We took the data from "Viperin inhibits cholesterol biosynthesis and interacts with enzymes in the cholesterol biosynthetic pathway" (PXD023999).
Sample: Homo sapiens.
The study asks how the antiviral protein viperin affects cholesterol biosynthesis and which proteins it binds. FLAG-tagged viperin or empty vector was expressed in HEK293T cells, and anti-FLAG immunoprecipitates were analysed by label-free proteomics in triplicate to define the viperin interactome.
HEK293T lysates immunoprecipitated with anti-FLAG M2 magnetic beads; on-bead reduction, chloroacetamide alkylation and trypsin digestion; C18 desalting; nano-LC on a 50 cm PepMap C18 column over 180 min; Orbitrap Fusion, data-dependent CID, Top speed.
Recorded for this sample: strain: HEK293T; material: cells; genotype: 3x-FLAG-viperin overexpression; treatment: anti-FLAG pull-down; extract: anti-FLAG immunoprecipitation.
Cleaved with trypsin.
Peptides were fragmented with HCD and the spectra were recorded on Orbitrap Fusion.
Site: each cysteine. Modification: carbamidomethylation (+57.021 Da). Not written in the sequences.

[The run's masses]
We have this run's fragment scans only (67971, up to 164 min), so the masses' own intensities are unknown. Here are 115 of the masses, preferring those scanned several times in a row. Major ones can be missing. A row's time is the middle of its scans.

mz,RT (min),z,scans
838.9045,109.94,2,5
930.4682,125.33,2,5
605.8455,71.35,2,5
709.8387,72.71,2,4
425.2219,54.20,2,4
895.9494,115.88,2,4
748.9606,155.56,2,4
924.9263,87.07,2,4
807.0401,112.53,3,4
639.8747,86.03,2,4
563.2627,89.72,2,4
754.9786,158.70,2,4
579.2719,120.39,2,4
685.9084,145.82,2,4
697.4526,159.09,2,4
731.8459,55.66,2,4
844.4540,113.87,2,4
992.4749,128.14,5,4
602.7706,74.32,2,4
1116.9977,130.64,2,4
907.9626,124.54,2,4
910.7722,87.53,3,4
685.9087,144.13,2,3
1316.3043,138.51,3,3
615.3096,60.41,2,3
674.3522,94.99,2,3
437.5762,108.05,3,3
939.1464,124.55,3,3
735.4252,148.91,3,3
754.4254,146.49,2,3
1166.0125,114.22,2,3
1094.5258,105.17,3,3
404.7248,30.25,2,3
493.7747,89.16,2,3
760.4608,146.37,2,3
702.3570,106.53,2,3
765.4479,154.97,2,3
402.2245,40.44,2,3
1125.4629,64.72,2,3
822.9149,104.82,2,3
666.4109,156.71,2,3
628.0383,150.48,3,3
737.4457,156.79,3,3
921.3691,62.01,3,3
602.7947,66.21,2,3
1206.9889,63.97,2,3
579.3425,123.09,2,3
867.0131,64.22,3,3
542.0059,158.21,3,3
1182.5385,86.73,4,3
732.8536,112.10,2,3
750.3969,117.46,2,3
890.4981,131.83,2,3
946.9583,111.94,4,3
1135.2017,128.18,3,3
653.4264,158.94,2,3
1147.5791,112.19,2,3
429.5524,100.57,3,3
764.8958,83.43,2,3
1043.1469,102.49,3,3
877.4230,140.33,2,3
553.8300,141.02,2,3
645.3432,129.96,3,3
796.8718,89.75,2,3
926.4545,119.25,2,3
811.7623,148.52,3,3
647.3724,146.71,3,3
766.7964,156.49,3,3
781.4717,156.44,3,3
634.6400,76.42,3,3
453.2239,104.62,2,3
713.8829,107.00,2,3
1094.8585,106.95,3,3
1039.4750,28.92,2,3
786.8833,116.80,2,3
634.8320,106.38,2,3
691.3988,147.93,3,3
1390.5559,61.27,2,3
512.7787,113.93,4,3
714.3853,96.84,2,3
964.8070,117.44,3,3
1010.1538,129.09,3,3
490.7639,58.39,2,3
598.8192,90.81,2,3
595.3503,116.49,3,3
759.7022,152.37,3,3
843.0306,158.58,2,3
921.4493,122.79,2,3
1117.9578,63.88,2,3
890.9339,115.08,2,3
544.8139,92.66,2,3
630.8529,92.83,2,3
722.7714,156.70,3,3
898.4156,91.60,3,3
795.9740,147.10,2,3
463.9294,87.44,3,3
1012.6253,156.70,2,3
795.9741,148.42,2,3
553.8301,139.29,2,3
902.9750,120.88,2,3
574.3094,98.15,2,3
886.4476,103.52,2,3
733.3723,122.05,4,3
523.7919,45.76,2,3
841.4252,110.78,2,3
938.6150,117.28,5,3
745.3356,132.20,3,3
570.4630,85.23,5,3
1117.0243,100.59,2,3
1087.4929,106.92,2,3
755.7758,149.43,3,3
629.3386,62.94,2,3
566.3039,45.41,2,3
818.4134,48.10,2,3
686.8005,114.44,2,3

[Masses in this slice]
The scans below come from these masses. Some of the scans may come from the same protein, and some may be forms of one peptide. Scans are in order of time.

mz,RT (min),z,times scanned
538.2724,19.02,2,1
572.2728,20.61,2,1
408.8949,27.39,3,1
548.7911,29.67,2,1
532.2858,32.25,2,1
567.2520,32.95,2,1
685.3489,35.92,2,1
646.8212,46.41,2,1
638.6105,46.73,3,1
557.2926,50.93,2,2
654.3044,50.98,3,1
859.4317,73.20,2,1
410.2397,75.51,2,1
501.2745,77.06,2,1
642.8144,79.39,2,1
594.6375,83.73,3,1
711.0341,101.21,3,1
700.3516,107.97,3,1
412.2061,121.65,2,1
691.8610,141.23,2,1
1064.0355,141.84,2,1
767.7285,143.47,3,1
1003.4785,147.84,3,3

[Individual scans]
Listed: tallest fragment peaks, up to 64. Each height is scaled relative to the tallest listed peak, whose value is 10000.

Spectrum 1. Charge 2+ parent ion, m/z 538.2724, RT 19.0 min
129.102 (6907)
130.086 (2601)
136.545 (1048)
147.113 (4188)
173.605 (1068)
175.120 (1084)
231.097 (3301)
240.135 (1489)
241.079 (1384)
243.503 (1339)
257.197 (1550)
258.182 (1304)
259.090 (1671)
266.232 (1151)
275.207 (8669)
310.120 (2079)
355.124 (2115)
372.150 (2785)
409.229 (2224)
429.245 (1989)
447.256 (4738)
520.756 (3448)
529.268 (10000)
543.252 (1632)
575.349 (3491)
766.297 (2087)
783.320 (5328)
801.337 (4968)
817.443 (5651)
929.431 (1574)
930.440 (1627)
Likeliest peptide: EENQKGDKK
Confidence: 99%
From: Bcl-2-associated transcription factor 1 (BCLAF1, Q9NYF8)
Marked peaks: 129.102 [y1-H2O+], 130.086 [y1-NH3+], 147.113 [y1+], 231.097 [a2+], 241.079 [b2-H2O+], 257.197 [y2-H2O+], 258.182 [y2-NH3+], 259.090 [b2+], 275.207 [y2+], 355.124 [b3-H2O+], 372.150 [int. ENQ], 409.229 [y7++], 429.245 [y4-H2O+], 447.256 [y4+], 529.268 [precursor-H2O++], 575.349 [y5+], 783.320 [b7-H2O+], 801.337 [b7+], 817.443 [y7+], 929.431 [b8+], 930.440 [b8+ 13C]

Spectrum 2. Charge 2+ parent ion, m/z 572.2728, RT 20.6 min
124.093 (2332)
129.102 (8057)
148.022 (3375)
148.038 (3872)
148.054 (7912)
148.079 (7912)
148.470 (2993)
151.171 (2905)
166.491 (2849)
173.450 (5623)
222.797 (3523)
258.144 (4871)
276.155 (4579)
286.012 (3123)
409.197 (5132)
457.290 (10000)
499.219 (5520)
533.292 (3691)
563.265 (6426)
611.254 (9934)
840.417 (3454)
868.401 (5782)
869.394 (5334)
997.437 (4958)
Likeliest peptide: RHDSDKEEK
Confidence: 95%
From: M-phase phosphoprotein 8 (MPHOSPH8, Q99549)
Marked peaks: 129.102 [y1-H2O+], 258.144 [y2-H2O+], 276.155 [y2+], 409.197 [b3+], 499.219 [b8++], 533.292 [y4+], 563.265 [precursor-H2O++], 611.254 [b5+], 868.401 [b7+], 997.437 [b8+]

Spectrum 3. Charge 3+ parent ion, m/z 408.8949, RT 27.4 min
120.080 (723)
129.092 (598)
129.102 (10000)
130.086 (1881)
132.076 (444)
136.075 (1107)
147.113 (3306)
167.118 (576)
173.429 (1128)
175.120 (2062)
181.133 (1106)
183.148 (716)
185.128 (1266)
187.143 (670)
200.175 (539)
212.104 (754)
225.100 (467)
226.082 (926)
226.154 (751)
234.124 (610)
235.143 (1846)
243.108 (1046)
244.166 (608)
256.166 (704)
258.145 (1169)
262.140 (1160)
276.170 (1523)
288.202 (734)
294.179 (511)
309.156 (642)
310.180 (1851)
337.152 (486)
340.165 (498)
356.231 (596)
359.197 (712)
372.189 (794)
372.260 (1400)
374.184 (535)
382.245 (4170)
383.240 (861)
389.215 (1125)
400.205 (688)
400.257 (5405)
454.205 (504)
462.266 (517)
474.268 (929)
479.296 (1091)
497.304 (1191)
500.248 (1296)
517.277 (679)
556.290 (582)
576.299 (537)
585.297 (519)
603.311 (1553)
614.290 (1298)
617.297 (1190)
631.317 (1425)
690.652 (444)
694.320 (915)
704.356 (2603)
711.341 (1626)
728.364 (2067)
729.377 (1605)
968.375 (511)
Likeliest peptide: KVATPPNQNQK
Confidence: 99%
From: Transmembrane protein 214 (TMEM214, Q6NUQ4)
Marked peaks: 129.102 [y1-H2O+], 130.086 [y1-NH3+], 147.113 [y1+], 200.175 [a2+], 258.145 [y2-NH3+], 309.156 [int. PPN], 340.165 [int. PNQ], 372.189 [y3-NH3+], 372.260 [a4+], 382.245 [b4-H2O+], 389.215 [y3+], 400.257 [b4+], 454.205 [int. PNQN], 479.296 [b5-H2O+], 497.304 [b5+], 500.248 [y4-NH3+], 517.277 [y4+], 614.290 [y5-NH3+], 631.317 [y5+], 711.341 [y6-NH3+], 728.364 [y6+]

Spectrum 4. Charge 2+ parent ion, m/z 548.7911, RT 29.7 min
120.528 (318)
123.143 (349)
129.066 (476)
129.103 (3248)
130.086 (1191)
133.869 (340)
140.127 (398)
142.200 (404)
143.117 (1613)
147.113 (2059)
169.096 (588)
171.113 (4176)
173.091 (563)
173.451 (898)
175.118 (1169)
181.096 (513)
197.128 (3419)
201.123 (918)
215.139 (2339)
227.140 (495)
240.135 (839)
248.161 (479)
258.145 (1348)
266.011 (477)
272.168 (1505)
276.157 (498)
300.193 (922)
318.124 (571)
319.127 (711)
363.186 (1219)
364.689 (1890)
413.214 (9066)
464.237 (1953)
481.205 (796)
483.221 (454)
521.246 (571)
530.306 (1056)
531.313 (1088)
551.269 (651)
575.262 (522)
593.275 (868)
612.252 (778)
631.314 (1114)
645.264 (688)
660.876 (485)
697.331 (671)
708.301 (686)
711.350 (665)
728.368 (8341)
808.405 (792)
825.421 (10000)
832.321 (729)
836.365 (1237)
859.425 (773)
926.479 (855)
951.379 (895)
Relative to scan 3, the neutral mass is about 128.10 Da lighter. The peaks in common include scan 3's y1+, y5+ and y6+.
Likeliest peptide: VATPPNQNQK
Confidence: 99%
From: Transmembrane protein 214 (TMEM214, Q6NUQ4)
Marked peaks: 129.103 [y1-H2O+], 130.086 [y1-NH3+], 143.117 [a2+], 147.113 [y1+], 171.113 [b2+], 173.091 [int. AT], 258.145 [y2-NH3+], 364.689 [y6++], 413.214 [y7++], 631.314 [y5+], 711.350 [y6-NH3+], 728.368 [y6+], 808.405 [y7-NH3+], 825.421 [y7+], 926.479 [y8+]

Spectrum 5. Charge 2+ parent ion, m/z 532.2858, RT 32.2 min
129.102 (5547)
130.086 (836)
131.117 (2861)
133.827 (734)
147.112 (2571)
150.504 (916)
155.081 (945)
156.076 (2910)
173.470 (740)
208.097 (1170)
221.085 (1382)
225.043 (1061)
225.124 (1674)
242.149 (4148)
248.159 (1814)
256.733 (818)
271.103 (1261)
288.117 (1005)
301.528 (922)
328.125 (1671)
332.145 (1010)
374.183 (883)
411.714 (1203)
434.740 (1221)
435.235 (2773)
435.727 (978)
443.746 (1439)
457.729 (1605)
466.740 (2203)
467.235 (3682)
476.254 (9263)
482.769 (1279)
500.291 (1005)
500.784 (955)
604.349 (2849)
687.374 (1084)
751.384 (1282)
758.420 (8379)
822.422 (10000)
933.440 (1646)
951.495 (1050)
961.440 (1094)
Likeliest peptide: IQAM[Oxidation]KPMTK
Confidence: 99%
From: ADP-ribosylation factor-like protein 6-interacting protein 4 (ARL6IP4, Q66PJ3)
Marked peaks: 129.102 [y1-H2O+], 130.086 [y1-NH3+], 147.112 [y1+], 225.124 [b2-NH3+], 242.149 [b2+], 248.159 [y2+], 411.714 [y7++], 466.740 [y8-H2O++], 467.235 [y8-NH3++], 476.254 [y4+], 604.349 [y5+], 751.384 [y6+], 758.420 [y7-CH4SO+], 822.422 [y7+]

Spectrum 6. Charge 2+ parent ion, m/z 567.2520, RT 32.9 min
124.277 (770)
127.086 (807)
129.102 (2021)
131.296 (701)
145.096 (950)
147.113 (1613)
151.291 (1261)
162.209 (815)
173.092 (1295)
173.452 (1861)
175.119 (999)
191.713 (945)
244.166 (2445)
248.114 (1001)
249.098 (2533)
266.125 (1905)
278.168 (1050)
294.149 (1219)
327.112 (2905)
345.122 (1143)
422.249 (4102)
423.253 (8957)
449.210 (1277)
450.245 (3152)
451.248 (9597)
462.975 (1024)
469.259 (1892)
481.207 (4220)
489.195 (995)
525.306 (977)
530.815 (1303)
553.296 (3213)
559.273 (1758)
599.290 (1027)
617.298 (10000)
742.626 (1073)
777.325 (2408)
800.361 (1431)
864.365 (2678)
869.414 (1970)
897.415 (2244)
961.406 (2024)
Likeliest peptide: ATPSCPPEM[Oxidation]K
Confidence: 99%
From: Transmembrane protein 214 (TMEM214, Q6NUQ4)
Marked peaks: 129.102 [y1-H2O+], 145.096 [a2+], 147.113 [y1+], 173.092 [b2+], 294.149 [y2+], 327.112 [int. PSC-H2O], 345.122 [int. PSC], 449.210 [y8-CH4SO++], 481.207 [y8++], 553.296 [y5-CH4SO+], 599.290 [y5-H2O+], 617.298 [y5+], 777.325 [y6+], 800.361 [y7-CH4SO+], 864.365 [y7+], 897.415 [y8-CH4SO+], 961.406 [y8+]

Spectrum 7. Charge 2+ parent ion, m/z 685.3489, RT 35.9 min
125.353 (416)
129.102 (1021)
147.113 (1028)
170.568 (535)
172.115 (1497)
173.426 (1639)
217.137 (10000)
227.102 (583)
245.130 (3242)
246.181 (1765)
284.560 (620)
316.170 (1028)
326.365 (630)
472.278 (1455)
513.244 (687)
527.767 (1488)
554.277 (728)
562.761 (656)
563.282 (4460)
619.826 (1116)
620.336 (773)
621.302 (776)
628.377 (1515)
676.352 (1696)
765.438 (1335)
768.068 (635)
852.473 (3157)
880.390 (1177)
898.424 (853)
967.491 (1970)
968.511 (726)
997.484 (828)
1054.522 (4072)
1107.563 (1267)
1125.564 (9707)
Likeliest peptide: MIASDSHRPEVK
Confidence: 99%
From: Bcl-2-associated transcription factor 1 (BCLAF1, Q9NYF8)
Marked peaks: 129.102 [y1-H2O+], 147.113 [y1+], 217.137 [a2+], 227.102 [int. PE], 245.130 [b2+], 246.181 [y2+], 316.170 [b3+], 472.278 [y4+], 527.767 [y9++], 554.277 [y10-H2O++], 562.761 [b10++], 563.282 [y10++], 619.826 [y11++], 628.377 [y5+], 676.352 [precursor-H2O++], 765.438 [y6+], 852.473 [y7+], 898.424 [b8+], 967.491 [y8+], 1054.522 [y9+], 1107.563 [y10-H2O+], 1125.564 [y10+]

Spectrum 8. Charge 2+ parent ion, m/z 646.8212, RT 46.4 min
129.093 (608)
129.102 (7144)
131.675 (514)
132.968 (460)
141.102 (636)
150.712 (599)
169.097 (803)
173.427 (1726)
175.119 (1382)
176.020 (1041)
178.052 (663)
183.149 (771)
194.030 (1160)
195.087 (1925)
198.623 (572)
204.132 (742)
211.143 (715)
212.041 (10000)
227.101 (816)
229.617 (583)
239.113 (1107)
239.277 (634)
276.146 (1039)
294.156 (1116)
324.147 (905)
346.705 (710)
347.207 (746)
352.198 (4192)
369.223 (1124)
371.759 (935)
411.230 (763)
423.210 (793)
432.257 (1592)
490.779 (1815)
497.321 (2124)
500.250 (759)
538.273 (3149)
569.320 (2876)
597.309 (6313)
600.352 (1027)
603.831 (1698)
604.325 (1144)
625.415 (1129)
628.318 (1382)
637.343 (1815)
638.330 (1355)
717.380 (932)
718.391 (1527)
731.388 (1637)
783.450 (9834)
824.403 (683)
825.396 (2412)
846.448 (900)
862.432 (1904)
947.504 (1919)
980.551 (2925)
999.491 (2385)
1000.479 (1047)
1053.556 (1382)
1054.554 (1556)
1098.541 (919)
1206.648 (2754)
Likeliest peptide: HGVHMMVATPGR
Confidence: 90%
From: Probable ATP-dependent RNA helicase DDX41 (DDX41, Q9UJV9)
Marked peaks: 175.119 [y1+], 195.087 [b2+], 276.146 [b3-H2O+], 294.156 [b3+], 423.210 [y8-NH3++], 500.250 [y9++], 600.352 [y6+], 731.388 [y7+], 862.432 [y8+], 999.491 [y9+], 1098.541 [y10+]

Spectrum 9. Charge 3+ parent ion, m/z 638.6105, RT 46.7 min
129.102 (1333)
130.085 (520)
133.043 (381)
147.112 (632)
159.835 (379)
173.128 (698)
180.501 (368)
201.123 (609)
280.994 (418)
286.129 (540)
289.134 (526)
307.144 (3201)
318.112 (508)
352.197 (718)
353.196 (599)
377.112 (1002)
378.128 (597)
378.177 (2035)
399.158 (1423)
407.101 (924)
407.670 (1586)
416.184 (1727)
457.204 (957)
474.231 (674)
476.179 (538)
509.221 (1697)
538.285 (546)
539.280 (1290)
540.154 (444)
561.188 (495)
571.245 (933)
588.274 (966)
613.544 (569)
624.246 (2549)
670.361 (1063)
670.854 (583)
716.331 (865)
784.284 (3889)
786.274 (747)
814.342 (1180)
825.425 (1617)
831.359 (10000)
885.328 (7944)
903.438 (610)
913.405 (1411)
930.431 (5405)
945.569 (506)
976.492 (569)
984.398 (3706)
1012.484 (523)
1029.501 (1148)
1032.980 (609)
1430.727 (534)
Likeliest peptide: KGSSNNQDVVTCDMACK
Confidence: 99%
From: Transmembrane protein 214 (TMEM214, Q6NUQ4)
Marked peaks: 129.102 [y1-H2O+], 130.085 [y1-NH3+], 133.043 [immonium C(cam)], 147.112 [y1+], 173.128 [int. VT-CO], 201.123 [int. VT], 286.129 [b6-NH3++], 289.134 [y2-H2O+], 307.144 [y2+], 318.112 [int. DMA], 377.112 [int. TCD], 378.177 [y3+], 407.670 [b8-NH3++], 416.184 [b8++], 457.204 [b5-NH3+], 474.231 [b5+], 476.179 [int. VTCD], 509.221 [y4+], 571.245 [b6-NH3+], 588.274 [b6+], 624.246 [y5+], 716.331 [b7+], 784.284 [y6+], 814.342 [b8-NH3+], 831.359 [b8+], 885.328 [y7+], 913.405 [b9-NH3+], 930.431 [b9+], 984.398 [y8+], 1012.484 [b10-NH3+], 1029.501 [b10+]

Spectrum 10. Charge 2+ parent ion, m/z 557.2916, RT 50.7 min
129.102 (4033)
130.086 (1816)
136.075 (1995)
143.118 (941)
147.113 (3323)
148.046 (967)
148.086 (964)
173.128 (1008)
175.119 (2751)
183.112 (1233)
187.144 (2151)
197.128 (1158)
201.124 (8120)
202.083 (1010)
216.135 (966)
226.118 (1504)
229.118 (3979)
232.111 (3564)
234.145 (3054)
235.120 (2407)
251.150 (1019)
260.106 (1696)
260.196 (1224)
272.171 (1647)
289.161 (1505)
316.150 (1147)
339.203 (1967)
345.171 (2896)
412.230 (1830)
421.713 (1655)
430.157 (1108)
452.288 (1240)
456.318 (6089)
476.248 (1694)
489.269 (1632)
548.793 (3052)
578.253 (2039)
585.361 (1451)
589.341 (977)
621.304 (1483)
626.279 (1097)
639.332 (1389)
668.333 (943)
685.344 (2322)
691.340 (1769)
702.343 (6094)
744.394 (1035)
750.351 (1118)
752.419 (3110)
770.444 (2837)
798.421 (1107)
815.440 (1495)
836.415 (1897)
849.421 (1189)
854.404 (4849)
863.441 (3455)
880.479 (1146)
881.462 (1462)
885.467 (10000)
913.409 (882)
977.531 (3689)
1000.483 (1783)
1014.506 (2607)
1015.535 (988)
Likeliest peptide: LDSLCLHQK
Confidence: 98%
From: Uncharacterized protein CXorf38 (CXorf38, Q8TB03)
Marked peaks: 129.102 [y1-H2O+], 130.086 [y1-NH3+], 147.113 [y1+], 201.124 [a2+], 229.118 [b2+], 316.150 [b3+], 412.230 [y3+], 685.344 [y5+], 702.343 [b6+], 885.467 [y7+], 1000.483 [y8+]

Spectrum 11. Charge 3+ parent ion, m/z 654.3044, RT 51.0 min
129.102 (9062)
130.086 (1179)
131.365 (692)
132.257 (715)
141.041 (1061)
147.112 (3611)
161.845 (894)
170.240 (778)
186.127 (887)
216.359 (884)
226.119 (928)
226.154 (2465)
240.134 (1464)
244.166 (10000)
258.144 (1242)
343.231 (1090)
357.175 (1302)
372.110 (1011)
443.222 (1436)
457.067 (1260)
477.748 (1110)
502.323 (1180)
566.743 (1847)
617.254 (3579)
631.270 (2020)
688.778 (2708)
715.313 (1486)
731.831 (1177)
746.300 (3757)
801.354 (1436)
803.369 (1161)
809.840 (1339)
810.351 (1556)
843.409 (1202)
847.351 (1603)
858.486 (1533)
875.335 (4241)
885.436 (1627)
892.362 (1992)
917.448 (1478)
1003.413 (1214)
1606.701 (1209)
Likeliest peptide: RSEEDEEKEEDIEVPK
Confidence: 99%
From: Endoribonuclease Dicer (DICER1, Q9UPY3)
Marked peaks: 129.102 [y1-H2O+], 130.086 [y1-NH3+], 147.112 [y1+], 226.154 [y2-H2O+], 240.134 [int. EK-H2O], 244.166 [y2+], 258.144 [int. EK], 343.231 [y3+], 566.743 [b9++], 617.254 [b5+], 631.270 [b10++], 688.778 [b11++], 746.300 [b6+], 809.840 [b13++], 875.335 [b7+], 1003.413 [b8+]

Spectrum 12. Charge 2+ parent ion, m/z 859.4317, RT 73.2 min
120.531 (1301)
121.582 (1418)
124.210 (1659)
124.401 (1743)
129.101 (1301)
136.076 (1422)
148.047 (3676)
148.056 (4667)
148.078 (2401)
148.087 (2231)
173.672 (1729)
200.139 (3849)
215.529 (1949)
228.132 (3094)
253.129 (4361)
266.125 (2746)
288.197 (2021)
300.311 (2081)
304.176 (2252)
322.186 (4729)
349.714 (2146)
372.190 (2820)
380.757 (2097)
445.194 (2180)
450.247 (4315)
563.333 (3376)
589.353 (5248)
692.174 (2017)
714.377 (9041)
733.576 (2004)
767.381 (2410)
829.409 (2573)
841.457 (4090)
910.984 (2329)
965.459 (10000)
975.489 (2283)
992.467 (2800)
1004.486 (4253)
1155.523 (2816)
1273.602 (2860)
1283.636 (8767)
Likeliest peptide: ALHQLYYDPNIENK
Confidence: 99%
From: Importin-13 (IPO13, O94829)
Marked peaks: 129.101 [y1-H2O+], 136.076 [immonium Y], 304.176 [b3-H2O+], 322.186 [b3+], 372.190 [y3-H2O+], 450.247 [b4+], 563.333 [b5+], 714.377 [y6+], 767.381 [y12++], 829.409 [y7+], 992.467 [y8+], 1004.486 [b8+], 1155.523 [y9+]

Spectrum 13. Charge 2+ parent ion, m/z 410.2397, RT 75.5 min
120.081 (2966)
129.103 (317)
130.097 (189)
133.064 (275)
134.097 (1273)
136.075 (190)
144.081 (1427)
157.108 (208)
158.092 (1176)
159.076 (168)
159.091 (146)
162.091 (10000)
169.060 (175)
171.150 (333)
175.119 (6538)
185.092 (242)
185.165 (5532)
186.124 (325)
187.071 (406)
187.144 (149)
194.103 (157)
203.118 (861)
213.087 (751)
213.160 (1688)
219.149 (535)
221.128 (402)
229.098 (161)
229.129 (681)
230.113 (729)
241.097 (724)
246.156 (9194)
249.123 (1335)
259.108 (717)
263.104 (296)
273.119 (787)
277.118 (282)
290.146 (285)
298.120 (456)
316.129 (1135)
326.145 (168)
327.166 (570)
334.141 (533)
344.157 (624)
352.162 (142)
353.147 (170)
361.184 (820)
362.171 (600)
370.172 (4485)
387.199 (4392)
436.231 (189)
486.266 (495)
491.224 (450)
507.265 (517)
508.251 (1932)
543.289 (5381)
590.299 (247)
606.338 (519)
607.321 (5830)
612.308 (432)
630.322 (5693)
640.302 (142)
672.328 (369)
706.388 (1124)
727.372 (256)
Likeliest peptide: LVVFDAR
Confidence: 99%
From: DNA-directed RNA polymerases I, II, and III subunit RPABC4 (POLR2K, P53803)
Marked peaks: 120.081 [immonium F], 157.108 [y1-H2O+], 158.092 [y1-NH3+], 159.076 [int. DA-CO], 175.119 [y1+], 185.165 [a2+], 187.071 [int. DA], 213.160 [b2+], 229.129 [y2-NH3+], 246.156 [y2+], 263.104 [int. FD], 334.141 [int. FDA], 344.157 [y3-NH3+], 361.184 [y3+], 362.171 [int. VFD], 491.224 [y4-NH3+], 508.251 [y4+], 590.299 [y5-NH3+], 607.321 [y5+], 706.388 [y6+]

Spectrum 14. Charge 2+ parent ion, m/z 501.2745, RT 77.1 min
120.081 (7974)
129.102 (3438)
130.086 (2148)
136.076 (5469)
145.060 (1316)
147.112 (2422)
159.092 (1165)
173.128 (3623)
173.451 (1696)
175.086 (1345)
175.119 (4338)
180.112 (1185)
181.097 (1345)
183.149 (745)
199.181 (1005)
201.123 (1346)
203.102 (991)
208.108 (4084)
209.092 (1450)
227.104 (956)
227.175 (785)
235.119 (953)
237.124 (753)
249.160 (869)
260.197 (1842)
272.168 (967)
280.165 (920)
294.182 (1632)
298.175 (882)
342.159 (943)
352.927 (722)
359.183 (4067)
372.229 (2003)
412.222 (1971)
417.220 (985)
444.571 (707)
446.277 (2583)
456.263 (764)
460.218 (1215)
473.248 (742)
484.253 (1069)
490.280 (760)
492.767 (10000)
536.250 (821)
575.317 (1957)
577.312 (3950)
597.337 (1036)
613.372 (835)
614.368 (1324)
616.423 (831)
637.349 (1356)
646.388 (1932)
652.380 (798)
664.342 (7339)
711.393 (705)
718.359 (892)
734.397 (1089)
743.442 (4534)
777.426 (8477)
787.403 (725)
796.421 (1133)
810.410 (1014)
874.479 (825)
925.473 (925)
Likeliest peptide: SGNPSIWLK
Confidence: 99%
From: Transmembrane protein 214 (TMEM214, Q6NUQ4)
Marked peaks: 129.102 [y1-H2O+], 130.086 [y1-NH3+], 145.060 [b2+], 147.112 [y1+], 159.092 [immonium W], 260.197 [y2+], 280.165 [int. PSI-H2O], 298.175 [int. PSI], 372.229 [y6++], 412.222 [int. NPSI], 446.277 [y3+], 484.253 [int. PSIW], 492.767 [precursor-NH3++], 597.337 [int. PSIWL], 646.388 [y5+], 743.442 [y6+]

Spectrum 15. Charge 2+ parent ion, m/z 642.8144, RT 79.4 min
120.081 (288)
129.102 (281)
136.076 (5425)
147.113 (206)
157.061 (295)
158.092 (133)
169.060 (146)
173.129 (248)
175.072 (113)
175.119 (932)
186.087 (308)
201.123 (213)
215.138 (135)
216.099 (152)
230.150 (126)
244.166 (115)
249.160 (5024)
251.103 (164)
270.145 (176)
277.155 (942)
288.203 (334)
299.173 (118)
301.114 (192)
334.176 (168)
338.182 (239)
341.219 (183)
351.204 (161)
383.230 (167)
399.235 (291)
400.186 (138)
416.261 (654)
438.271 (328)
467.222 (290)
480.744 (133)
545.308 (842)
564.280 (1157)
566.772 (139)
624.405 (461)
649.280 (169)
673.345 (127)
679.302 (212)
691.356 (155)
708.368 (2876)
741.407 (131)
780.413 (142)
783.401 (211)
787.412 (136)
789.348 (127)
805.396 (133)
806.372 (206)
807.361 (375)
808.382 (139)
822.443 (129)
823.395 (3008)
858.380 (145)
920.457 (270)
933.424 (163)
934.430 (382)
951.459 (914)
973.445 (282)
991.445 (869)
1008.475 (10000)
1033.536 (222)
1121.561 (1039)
Likeliest peptide: YLGQDYEQLR
Confidence: 99%
From: Calpain-1 catalytic subunit (CAPN1, P07384)
Marked peaks: 136.076 [immonium Y], 158.092 [y1-NH3+], 175.119 [y1+], 186.087 [int. GQ], 249.160 [a2+], 277.155 [b2+], 288.203 [y2+], 299.173 [int. LGQ], 301.114 [int. GQD], 334.176 [b3+], 399.235 [y3-NH3+], 416.261 [y3+], 467.222 [y7-H2O++], 545.308 [y4+], 708.368 [y5+], 806.372 [y6-NH3+], 823.395 [y6+], 934.430 [y7-NH3+], 951.459 [y7+], 991.445 [y8-NH3+], 1008.475 [y8+], 1121.561 [y9+]

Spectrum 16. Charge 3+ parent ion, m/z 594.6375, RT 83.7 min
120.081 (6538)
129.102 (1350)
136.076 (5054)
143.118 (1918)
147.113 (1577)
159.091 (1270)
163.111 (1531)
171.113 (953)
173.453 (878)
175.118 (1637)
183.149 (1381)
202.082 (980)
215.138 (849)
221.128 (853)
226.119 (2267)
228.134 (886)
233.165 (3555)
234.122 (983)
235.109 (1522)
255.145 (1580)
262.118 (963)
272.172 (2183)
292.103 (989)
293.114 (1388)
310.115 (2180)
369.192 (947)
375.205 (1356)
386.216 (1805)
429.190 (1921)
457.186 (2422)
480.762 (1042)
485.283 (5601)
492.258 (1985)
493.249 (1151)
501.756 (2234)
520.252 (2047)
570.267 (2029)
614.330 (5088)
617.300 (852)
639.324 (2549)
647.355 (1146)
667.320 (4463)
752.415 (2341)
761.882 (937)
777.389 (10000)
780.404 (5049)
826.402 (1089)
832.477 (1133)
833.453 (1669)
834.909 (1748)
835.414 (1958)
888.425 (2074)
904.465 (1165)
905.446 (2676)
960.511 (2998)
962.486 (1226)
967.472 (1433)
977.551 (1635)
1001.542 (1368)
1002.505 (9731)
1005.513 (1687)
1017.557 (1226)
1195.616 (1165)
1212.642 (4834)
Likeliest peptide: IFGDHPIPQYEVNPR
Confidence: 98%
From: HAUS augmin-like complex subunit 1 (HAUS1, Q96CS2)
Marked peaks: 120.081 [immonium F], 136.076 [immonium Y], 175.118 [y1+], 226.119 [int. PQ], 233.165 [a2+], 255.145 [y2-NH3+], 272.172 [y2+], 293.114 [int. YE], 310.115 [int. GDH], 369.192 [y3-NH3+], 386.216 [y3+], 457.186 [int. FGDH], 485.283 [y4+], 493.249 [y8-NH3++], 501.756 [y8++], 570.267 [b5+], 614.330 [y5+], 639.324 [a6+], 667.320 [b6+], 777.389 [y6+], 780.404 [b7+], 826.402 [y14-NH3++], 834.909 [y14++], 835.414 [y14++ 13C], 888.425 [y7-NH3+], 905.446 [y7+], 1002.505 [y8+], 1005.513 [b9+], 1195.616 [y10-NH3+], 1212.642 [y10+]

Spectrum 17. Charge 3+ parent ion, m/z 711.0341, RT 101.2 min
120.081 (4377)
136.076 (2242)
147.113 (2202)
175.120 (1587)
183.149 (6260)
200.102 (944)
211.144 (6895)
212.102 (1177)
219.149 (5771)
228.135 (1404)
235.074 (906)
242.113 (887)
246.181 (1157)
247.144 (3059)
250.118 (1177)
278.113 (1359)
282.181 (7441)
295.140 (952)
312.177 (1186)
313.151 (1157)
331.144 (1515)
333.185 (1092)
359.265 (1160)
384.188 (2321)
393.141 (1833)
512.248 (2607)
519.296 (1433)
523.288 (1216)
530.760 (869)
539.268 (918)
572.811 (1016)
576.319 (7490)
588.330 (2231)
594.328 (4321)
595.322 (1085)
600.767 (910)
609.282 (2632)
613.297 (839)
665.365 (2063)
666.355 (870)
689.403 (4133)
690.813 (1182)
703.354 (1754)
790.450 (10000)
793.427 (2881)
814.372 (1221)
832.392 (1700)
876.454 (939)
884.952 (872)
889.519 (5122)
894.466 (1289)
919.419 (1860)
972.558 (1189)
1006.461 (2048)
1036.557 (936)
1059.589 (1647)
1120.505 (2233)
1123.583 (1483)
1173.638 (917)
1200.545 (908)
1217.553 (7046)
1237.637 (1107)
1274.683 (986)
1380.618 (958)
Likeliest peptide: PLAPGSAAQTNSM[Oxidation]VTLGCLVK
Confidence: 99%
Marked peaks: 147.113 [y1+], 183.149 [a2+], 200.102 [int. AQ], 211.144 [b2+], 235.074 [int. SM[Oxidation]], 242.113 [int. PGS], 246.181 [y2+], 282.181 [b3+], 313.151 [int. APGS], 331.144 [int. LGC], 359.265 [y3+], 384.188 [int. PGSAA], 512.248 [int. PGSAAQ], 519.296 [y4+], 523.288 [b6+], 576.319 [y5+], 594.328 [b7+], 665.365 [b8+], 689.403 [y6+], 790.450 [y7+], 793.427 [b9+], 876.454 [b10-H2O+], 889.519 [y8+], 894.466 [b10+], 972.558 [y9-CH4SO+], 1036.557 [y9+], 1059.589 [y10-CH4SO+], 1123.583 [y10+], 1173.638 [y11-CH4SO+], 1237.637 [y11+], 1274.683 [y12-CH4SO+]

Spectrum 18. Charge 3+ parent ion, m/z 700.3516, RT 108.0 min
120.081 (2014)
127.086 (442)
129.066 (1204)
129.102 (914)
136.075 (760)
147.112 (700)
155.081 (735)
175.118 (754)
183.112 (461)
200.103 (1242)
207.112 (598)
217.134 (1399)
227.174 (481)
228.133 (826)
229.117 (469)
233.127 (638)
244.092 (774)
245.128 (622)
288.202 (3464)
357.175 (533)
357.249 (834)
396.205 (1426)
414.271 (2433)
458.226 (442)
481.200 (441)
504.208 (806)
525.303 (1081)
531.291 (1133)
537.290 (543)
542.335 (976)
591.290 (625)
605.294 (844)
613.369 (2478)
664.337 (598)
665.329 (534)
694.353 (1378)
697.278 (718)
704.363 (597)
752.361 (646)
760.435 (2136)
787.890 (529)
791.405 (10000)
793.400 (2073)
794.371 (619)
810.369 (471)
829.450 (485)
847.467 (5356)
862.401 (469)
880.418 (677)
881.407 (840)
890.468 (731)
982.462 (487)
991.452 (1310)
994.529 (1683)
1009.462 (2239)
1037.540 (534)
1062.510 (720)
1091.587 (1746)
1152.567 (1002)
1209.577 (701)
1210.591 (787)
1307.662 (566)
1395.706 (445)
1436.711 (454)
Likeliest peptide: INETFVDKDFVPYQDIR
Confidence: 99%
From: Peptidyl-prolyl cis-trans isomerase-like 4 (PPIL4, Q8WUA2)
Marked peaks: 120.081 [immonium F], 136.075 [immonium Y], 175.118 [y1+], 228.133 [b2+], 288.202 [y2+], 357.175 [b3+], 396.205 [y6++], 458.226 [b4+], 504.208 [int. PYQD], 531.291 [y4+], 605.294 [b5+], 694.353 [y5+], 704.363 [b6+], 791.405 [y6+], 890.468 [y7+], 1037.540 [y8+], 1062.510 [b9+], 1152.567 [y9+], 1209.577 [b10+], 1210.591 [b10+ 13C], 1395.706 [y11+]
Probably co-isolated: GAALDVHESEPFSFAQGPLK, 3+, precursor 700.69. Ions: 129.066 [b2+], 147.112 [y1+], 200.103 [b3+], 357.249 [y3+], 414.271 [y4+], 613.369 [y6+], 664.337 [b7+], 760.435 [y7+], 847.467 [y8+], 880.418 [b9+], 994.529 [y9+], 1009.462 [b10+], 1091.587 [y10+], 1307.662 [y12+], 1436.711 [y13+]

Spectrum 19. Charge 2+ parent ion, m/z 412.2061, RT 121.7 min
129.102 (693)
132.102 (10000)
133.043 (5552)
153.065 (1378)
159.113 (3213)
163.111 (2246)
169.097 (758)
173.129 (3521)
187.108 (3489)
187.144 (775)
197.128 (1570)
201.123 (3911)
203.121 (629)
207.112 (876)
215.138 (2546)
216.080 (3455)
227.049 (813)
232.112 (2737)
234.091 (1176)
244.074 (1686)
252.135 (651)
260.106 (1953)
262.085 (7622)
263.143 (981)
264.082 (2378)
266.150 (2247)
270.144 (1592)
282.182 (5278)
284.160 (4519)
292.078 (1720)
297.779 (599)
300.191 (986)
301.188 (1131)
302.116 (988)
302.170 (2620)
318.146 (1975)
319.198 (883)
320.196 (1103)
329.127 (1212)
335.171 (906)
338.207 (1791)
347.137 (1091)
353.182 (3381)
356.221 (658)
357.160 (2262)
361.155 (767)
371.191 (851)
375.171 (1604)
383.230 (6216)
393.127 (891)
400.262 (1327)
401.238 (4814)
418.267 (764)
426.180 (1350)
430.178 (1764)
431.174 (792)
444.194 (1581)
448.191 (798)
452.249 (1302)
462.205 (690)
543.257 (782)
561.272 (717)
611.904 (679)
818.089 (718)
Likeliest peptide: VSLTCMI
Confidence: 95%
Marked peaks: 132.102 [y1+], 133.043 [immonium C(cam)], 159.113 [a2+], 169.097 [b2-H2O+], 187.108 [b2+], 263.143 [y2+], 282.182 [b3-H2O+], 284.160 [int. SLT-H2O], 300.191 [b3+], 302.170 [int. SLT], 357.160 [int. LTC-H2O], 375.171 [int. LTC], 383.230 [b4-H2O+], 393.127 [int. TCM], 401.238 [b4+], 462.205 [int. SLTC], 543.257 [b5-H2O+], 561.272 [b5+]

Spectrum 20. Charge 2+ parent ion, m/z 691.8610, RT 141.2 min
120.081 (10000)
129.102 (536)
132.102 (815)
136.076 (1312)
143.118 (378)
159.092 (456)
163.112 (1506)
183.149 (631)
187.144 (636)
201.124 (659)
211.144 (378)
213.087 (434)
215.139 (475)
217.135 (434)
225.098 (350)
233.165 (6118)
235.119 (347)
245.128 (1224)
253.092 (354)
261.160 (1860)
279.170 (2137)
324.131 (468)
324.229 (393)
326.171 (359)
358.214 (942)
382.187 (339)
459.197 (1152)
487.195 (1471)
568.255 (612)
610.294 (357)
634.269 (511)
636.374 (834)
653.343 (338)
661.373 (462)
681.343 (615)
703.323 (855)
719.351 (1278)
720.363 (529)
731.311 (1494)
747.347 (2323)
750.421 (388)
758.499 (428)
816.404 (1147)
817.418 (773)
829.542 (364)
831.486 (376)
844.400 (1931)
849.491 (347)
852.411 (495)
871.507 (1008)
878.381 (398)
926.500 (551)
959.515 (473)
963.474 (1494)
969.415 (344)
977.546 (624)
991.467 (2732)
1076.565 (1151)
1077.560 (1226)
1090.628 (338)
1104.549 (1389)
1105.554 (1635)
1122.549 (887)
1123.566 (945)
Likeliest peptide: LFYADHPFIFL
Confidence: 99%
From: Serpin H1 (SERPINH1, P50454)
Marked peaks: 120.081 [immonium F], 132.102 [y1+], 136.076 [immonium Y], 217.135 [int. PF-CO], 225.098 [int. DH-CO], 233.165 [a2+], 235.119 [int. HP], 245.128 [int. PF], 253.092 [int. DH], 261.160 [b2+], 279.170 [y2+], 324.131 [int. ADH], 358.214 [int. PFI], 382.187 [int. HPF], 487.195 [int. YADH], 610.294 [b5+], 636.374 [y5+], 719.351 [a6+], 747.347 [b6+], 816.404 [a7+], 844.400 [b7+], 963.474 [a8+], 991.467 [b8+], 1104.549 [b9+], 1105.554 [b9+ 13C]

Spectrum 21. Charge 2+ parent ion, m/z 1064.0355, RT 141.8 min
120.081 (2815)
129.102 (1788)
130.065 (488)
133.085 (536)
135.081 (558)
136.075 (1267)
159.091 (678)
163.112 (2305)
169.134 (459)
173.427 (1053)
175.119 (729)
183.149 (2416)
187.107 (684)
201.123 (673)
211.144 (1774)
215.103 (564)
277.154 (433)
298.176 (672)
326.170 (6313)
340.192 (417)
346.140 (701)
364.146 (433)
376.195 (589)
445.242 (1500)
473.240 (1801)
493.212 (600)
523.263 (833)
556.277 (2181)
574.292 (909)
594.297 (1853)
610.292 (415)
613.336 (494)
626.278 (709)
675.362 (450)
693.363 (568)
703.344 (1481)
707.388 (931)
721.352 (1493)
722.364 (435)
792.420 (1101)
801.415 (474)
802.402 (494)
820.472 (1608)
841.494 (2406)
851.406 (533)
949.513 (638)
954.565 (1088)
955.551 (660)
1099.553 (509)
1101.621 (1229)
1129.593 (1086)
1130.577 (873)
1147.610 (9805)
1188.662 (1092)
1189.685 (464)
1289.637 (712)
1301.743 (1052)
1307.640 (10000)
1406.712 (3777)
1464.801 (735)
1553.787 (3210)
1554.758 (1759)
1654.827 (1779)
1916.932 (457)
Likeliest peptide: PLDFTFVCPTEIIAFSNR
Confidence: 99%
From: Peroxiredoxin-2 (PRDX2, P32119)
Marked peaks: 120.081 [immonium F], 175.119 [y1+], 183.149 [a2+], 211.144 [b2+], 298.176 [a3+], 326.170 [b3+], 376.195 [y3+], 445.242 [a4+], 473.240 [b4+], 523.263 [y4+], 556.277 [b5-H2O+], 574.292 [b5+], 594.297 [y5+], 693.363 [a6+], 703.344 [b6-H2O+], 707.388 [y6+], 721.352 [b6+], 820.472 [y7+], 949.513 [y8+], 1129.593 [y10-H2O+], 1130.577 [y10-NH3+], 1147.610 [y10+], 1289.637 [y11-H2O+], 1307.640 [y11+], 1406.712 [y12+], 1553.787 [y13+], 1654.827 [y14+], 1916.932 [y16+]

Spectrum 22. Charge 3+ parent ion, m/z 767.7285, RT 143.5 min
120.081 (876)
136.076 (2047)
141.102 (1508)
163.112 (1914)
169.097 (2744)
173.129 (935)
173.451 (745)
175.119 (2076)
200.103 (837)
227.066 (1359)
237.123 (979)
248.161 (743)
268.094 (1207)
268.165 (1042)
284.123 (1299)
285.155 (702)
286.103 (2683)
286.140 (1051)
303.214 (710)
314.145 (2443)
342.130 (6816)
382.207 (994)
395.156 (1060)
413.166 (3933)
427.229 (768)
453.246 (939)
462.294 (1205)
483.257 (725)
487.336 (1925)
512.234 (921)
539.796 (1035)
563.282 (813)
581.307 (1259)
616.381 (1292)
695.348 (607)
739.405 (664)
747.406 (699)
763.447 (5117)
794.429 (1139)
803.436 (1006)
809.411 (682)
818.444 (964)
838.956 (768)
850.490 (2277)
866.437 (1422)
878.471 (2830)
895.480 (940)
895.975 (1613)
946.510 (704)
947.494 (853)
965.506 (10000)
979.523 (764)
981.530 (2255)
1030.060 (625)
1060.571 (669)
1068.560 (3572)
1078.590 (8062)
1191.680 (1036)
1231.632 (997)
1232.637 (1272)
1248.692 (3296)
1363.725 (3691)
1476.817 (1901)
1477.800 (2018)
Likeliest peptide: [Acetyl]-SDPAVNAQLDGIISDFEALKR
Confidence: 99%
From: Isoform 5 of Septin-9 (SEPTIN9, Q9UHD8-5)
Marked peaks: 120.081 [immonium F], 141.102 [int. PA-CO], 169.097 [int. PA], 175.119 [y1+], 200.103 [int. AQ], 227.066 [b2-H2O+], 268.165 [int. PAV], 284.123 [int. DPA], 285.155 [int. AVN], 286.140 [int. LDG], 303.214 [y2+], 314.145 [int. NAQ], 342.130 [b3+], 382.207 [int. PAVN], 395.156 [b4-H2O+], 413.166 [b4+], 427.229 [int. NAQL], 453.246 [int. PAVNA], 483.257 [y8++], 487.336 [y4+], 512.234 [b5+], 539.796 [y9++], 581.307 [int. PAVNAQ], 616.381 [y5+], 763.447 [y6+], 794.429 [y14-NH3++], 878.471 [y7+], 895.480 [y16++], 895.975 [y16++ 13C], 947.494 [y8-H2O+], 965.506 [y8+], 1060.571 [y9-H2O+], 1078.590 [y9+], 1191.680 [y10+], 1248.692 [y11+], 1363.725 [y12+], 1476.817 [y13+]
Probably co-isolated: DSTYSMSSTLTLTK, 2+, precursor 767.87. Ions: 248.161 [y2+], 462.294 [y4+], 850.490 [y8+], 981.530 [y9+], 1068.560 [y10+], 1231.632 [y11+]

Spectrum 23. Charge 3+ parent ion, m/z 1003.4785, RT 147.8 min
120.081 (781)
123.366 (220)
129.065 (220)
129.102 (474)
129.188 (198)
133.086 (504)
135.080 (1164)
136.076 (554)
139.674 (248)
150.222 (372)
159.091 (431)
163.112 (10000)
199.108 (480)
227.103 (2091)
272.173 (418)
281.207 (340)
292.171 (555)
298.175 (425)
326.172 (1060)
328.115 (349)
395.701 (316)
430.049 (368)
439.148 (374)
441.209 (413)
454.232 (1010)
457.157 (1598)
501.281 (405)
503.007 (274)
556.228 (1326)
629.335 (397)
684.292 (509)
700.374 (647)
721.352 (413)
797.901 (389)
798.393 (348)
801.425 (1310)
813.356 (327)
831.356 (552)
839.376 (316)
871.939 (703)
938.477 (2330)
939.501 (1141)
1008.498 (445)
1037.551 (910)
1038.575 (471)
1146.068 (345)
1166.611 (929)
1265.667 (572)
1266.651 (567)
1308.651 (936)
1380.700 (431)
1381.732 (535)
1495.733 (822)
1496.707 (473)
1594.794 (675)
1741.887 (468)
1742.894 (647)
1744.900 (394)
Likeliest peptide: KGSSNNQDVVTCDM[Oxidation]ACKGLLQQVQGPR with an M+2 precursor
Confidence: 55%
Could also be: anything else 45%
From: Transmembrane protein 214 (TMEM214, Q6NUQ4), if the peptide is right
Marked peaks: 272.173 [y2+], 801.425 [y14++], 813.356 [b8-H2O+], 831.356 [b8+], 1146.068 [y20++]

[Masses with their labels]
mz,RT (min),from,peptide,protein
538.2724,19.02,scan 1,EENQKGDKK,BCLAF1
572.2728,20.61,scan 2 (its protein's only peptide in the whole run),RHDSDKEEK,MPHOSPH8 (rests on one peptide)
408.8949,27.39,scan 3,KVATPPNQNQK,TMEM214
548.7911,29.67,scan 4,VATPPNQNQK,TMEM214
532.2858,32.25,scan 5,IQAM[Oxidation]KPMTK,ARL6IP4
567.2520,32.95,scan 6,ATPSCPPEM[Oxidation]K,TMEM214
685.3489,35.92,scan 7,MIASDSHRPEVK,BCLAF1
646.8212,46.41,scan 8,HGVHMMVATPGR,DDX41
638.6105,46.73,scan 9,KGSSNNQDVVTCDMACK,TMEM214
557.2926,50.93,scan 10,LDSLCLHQK,CXorf38
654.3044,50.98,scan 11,RSEEDEEKEEDIEVPK,DICER1
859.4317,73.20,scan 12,ALHQLYYDPNIENK,IPO13
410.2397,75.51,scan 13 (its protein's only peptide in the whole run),LVVFDAR,POLR2K (rests on one peptide)
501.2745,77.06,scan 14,SGNPSIWLK,TMEM214
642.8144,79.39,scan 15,YLGQDYEQLR,CAPN1
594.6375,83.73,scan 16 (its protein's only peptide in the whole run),IFGDHPIPQYEVNPR,HAUS1 (rests on one peptide)
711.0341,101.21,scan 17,PLAPGSAAQTNSM[Oxidation]VTLGCLVK,-
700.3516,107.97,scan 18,INETFVDKDFVPYQDIR,PPIL4
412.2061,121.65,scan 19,VSLTCMI,-
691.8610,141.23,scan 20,LFYADHPFIFL,SERPINH1
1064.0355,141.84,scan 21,PLDFTFVCPTEIIAFSNR,PRDX2
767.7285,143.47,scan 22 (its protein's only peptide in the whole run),[Acetyl]-SDPAVNAQLDGIISDFEALKR,SEPTIN9 (rests on one peptide)
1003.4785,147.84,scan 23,KGSSNNQDVVTCDM[Oxidation]ACKGLLQQVQGPR with an M+2 precursor (uncertain),"TMEM214, if the peptide is right"

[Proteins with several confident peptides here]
- Scans 1 and 7: 2 peptides of Bcl-2-associated transcription factor 1 (BCLAF1, Q9NYF8). These scans cover residues 537-548 and 677-685 of its 920 residues.
- Scans 3, 4, 6, 9 and 14: 5 peptides of Transmembrane protein 214 (TMEM214, Q6NUQ4). These scans cover residues 94-104, 135-143, 373-382 and 453-469 of its 689 residues. Scan 23 may belong here too.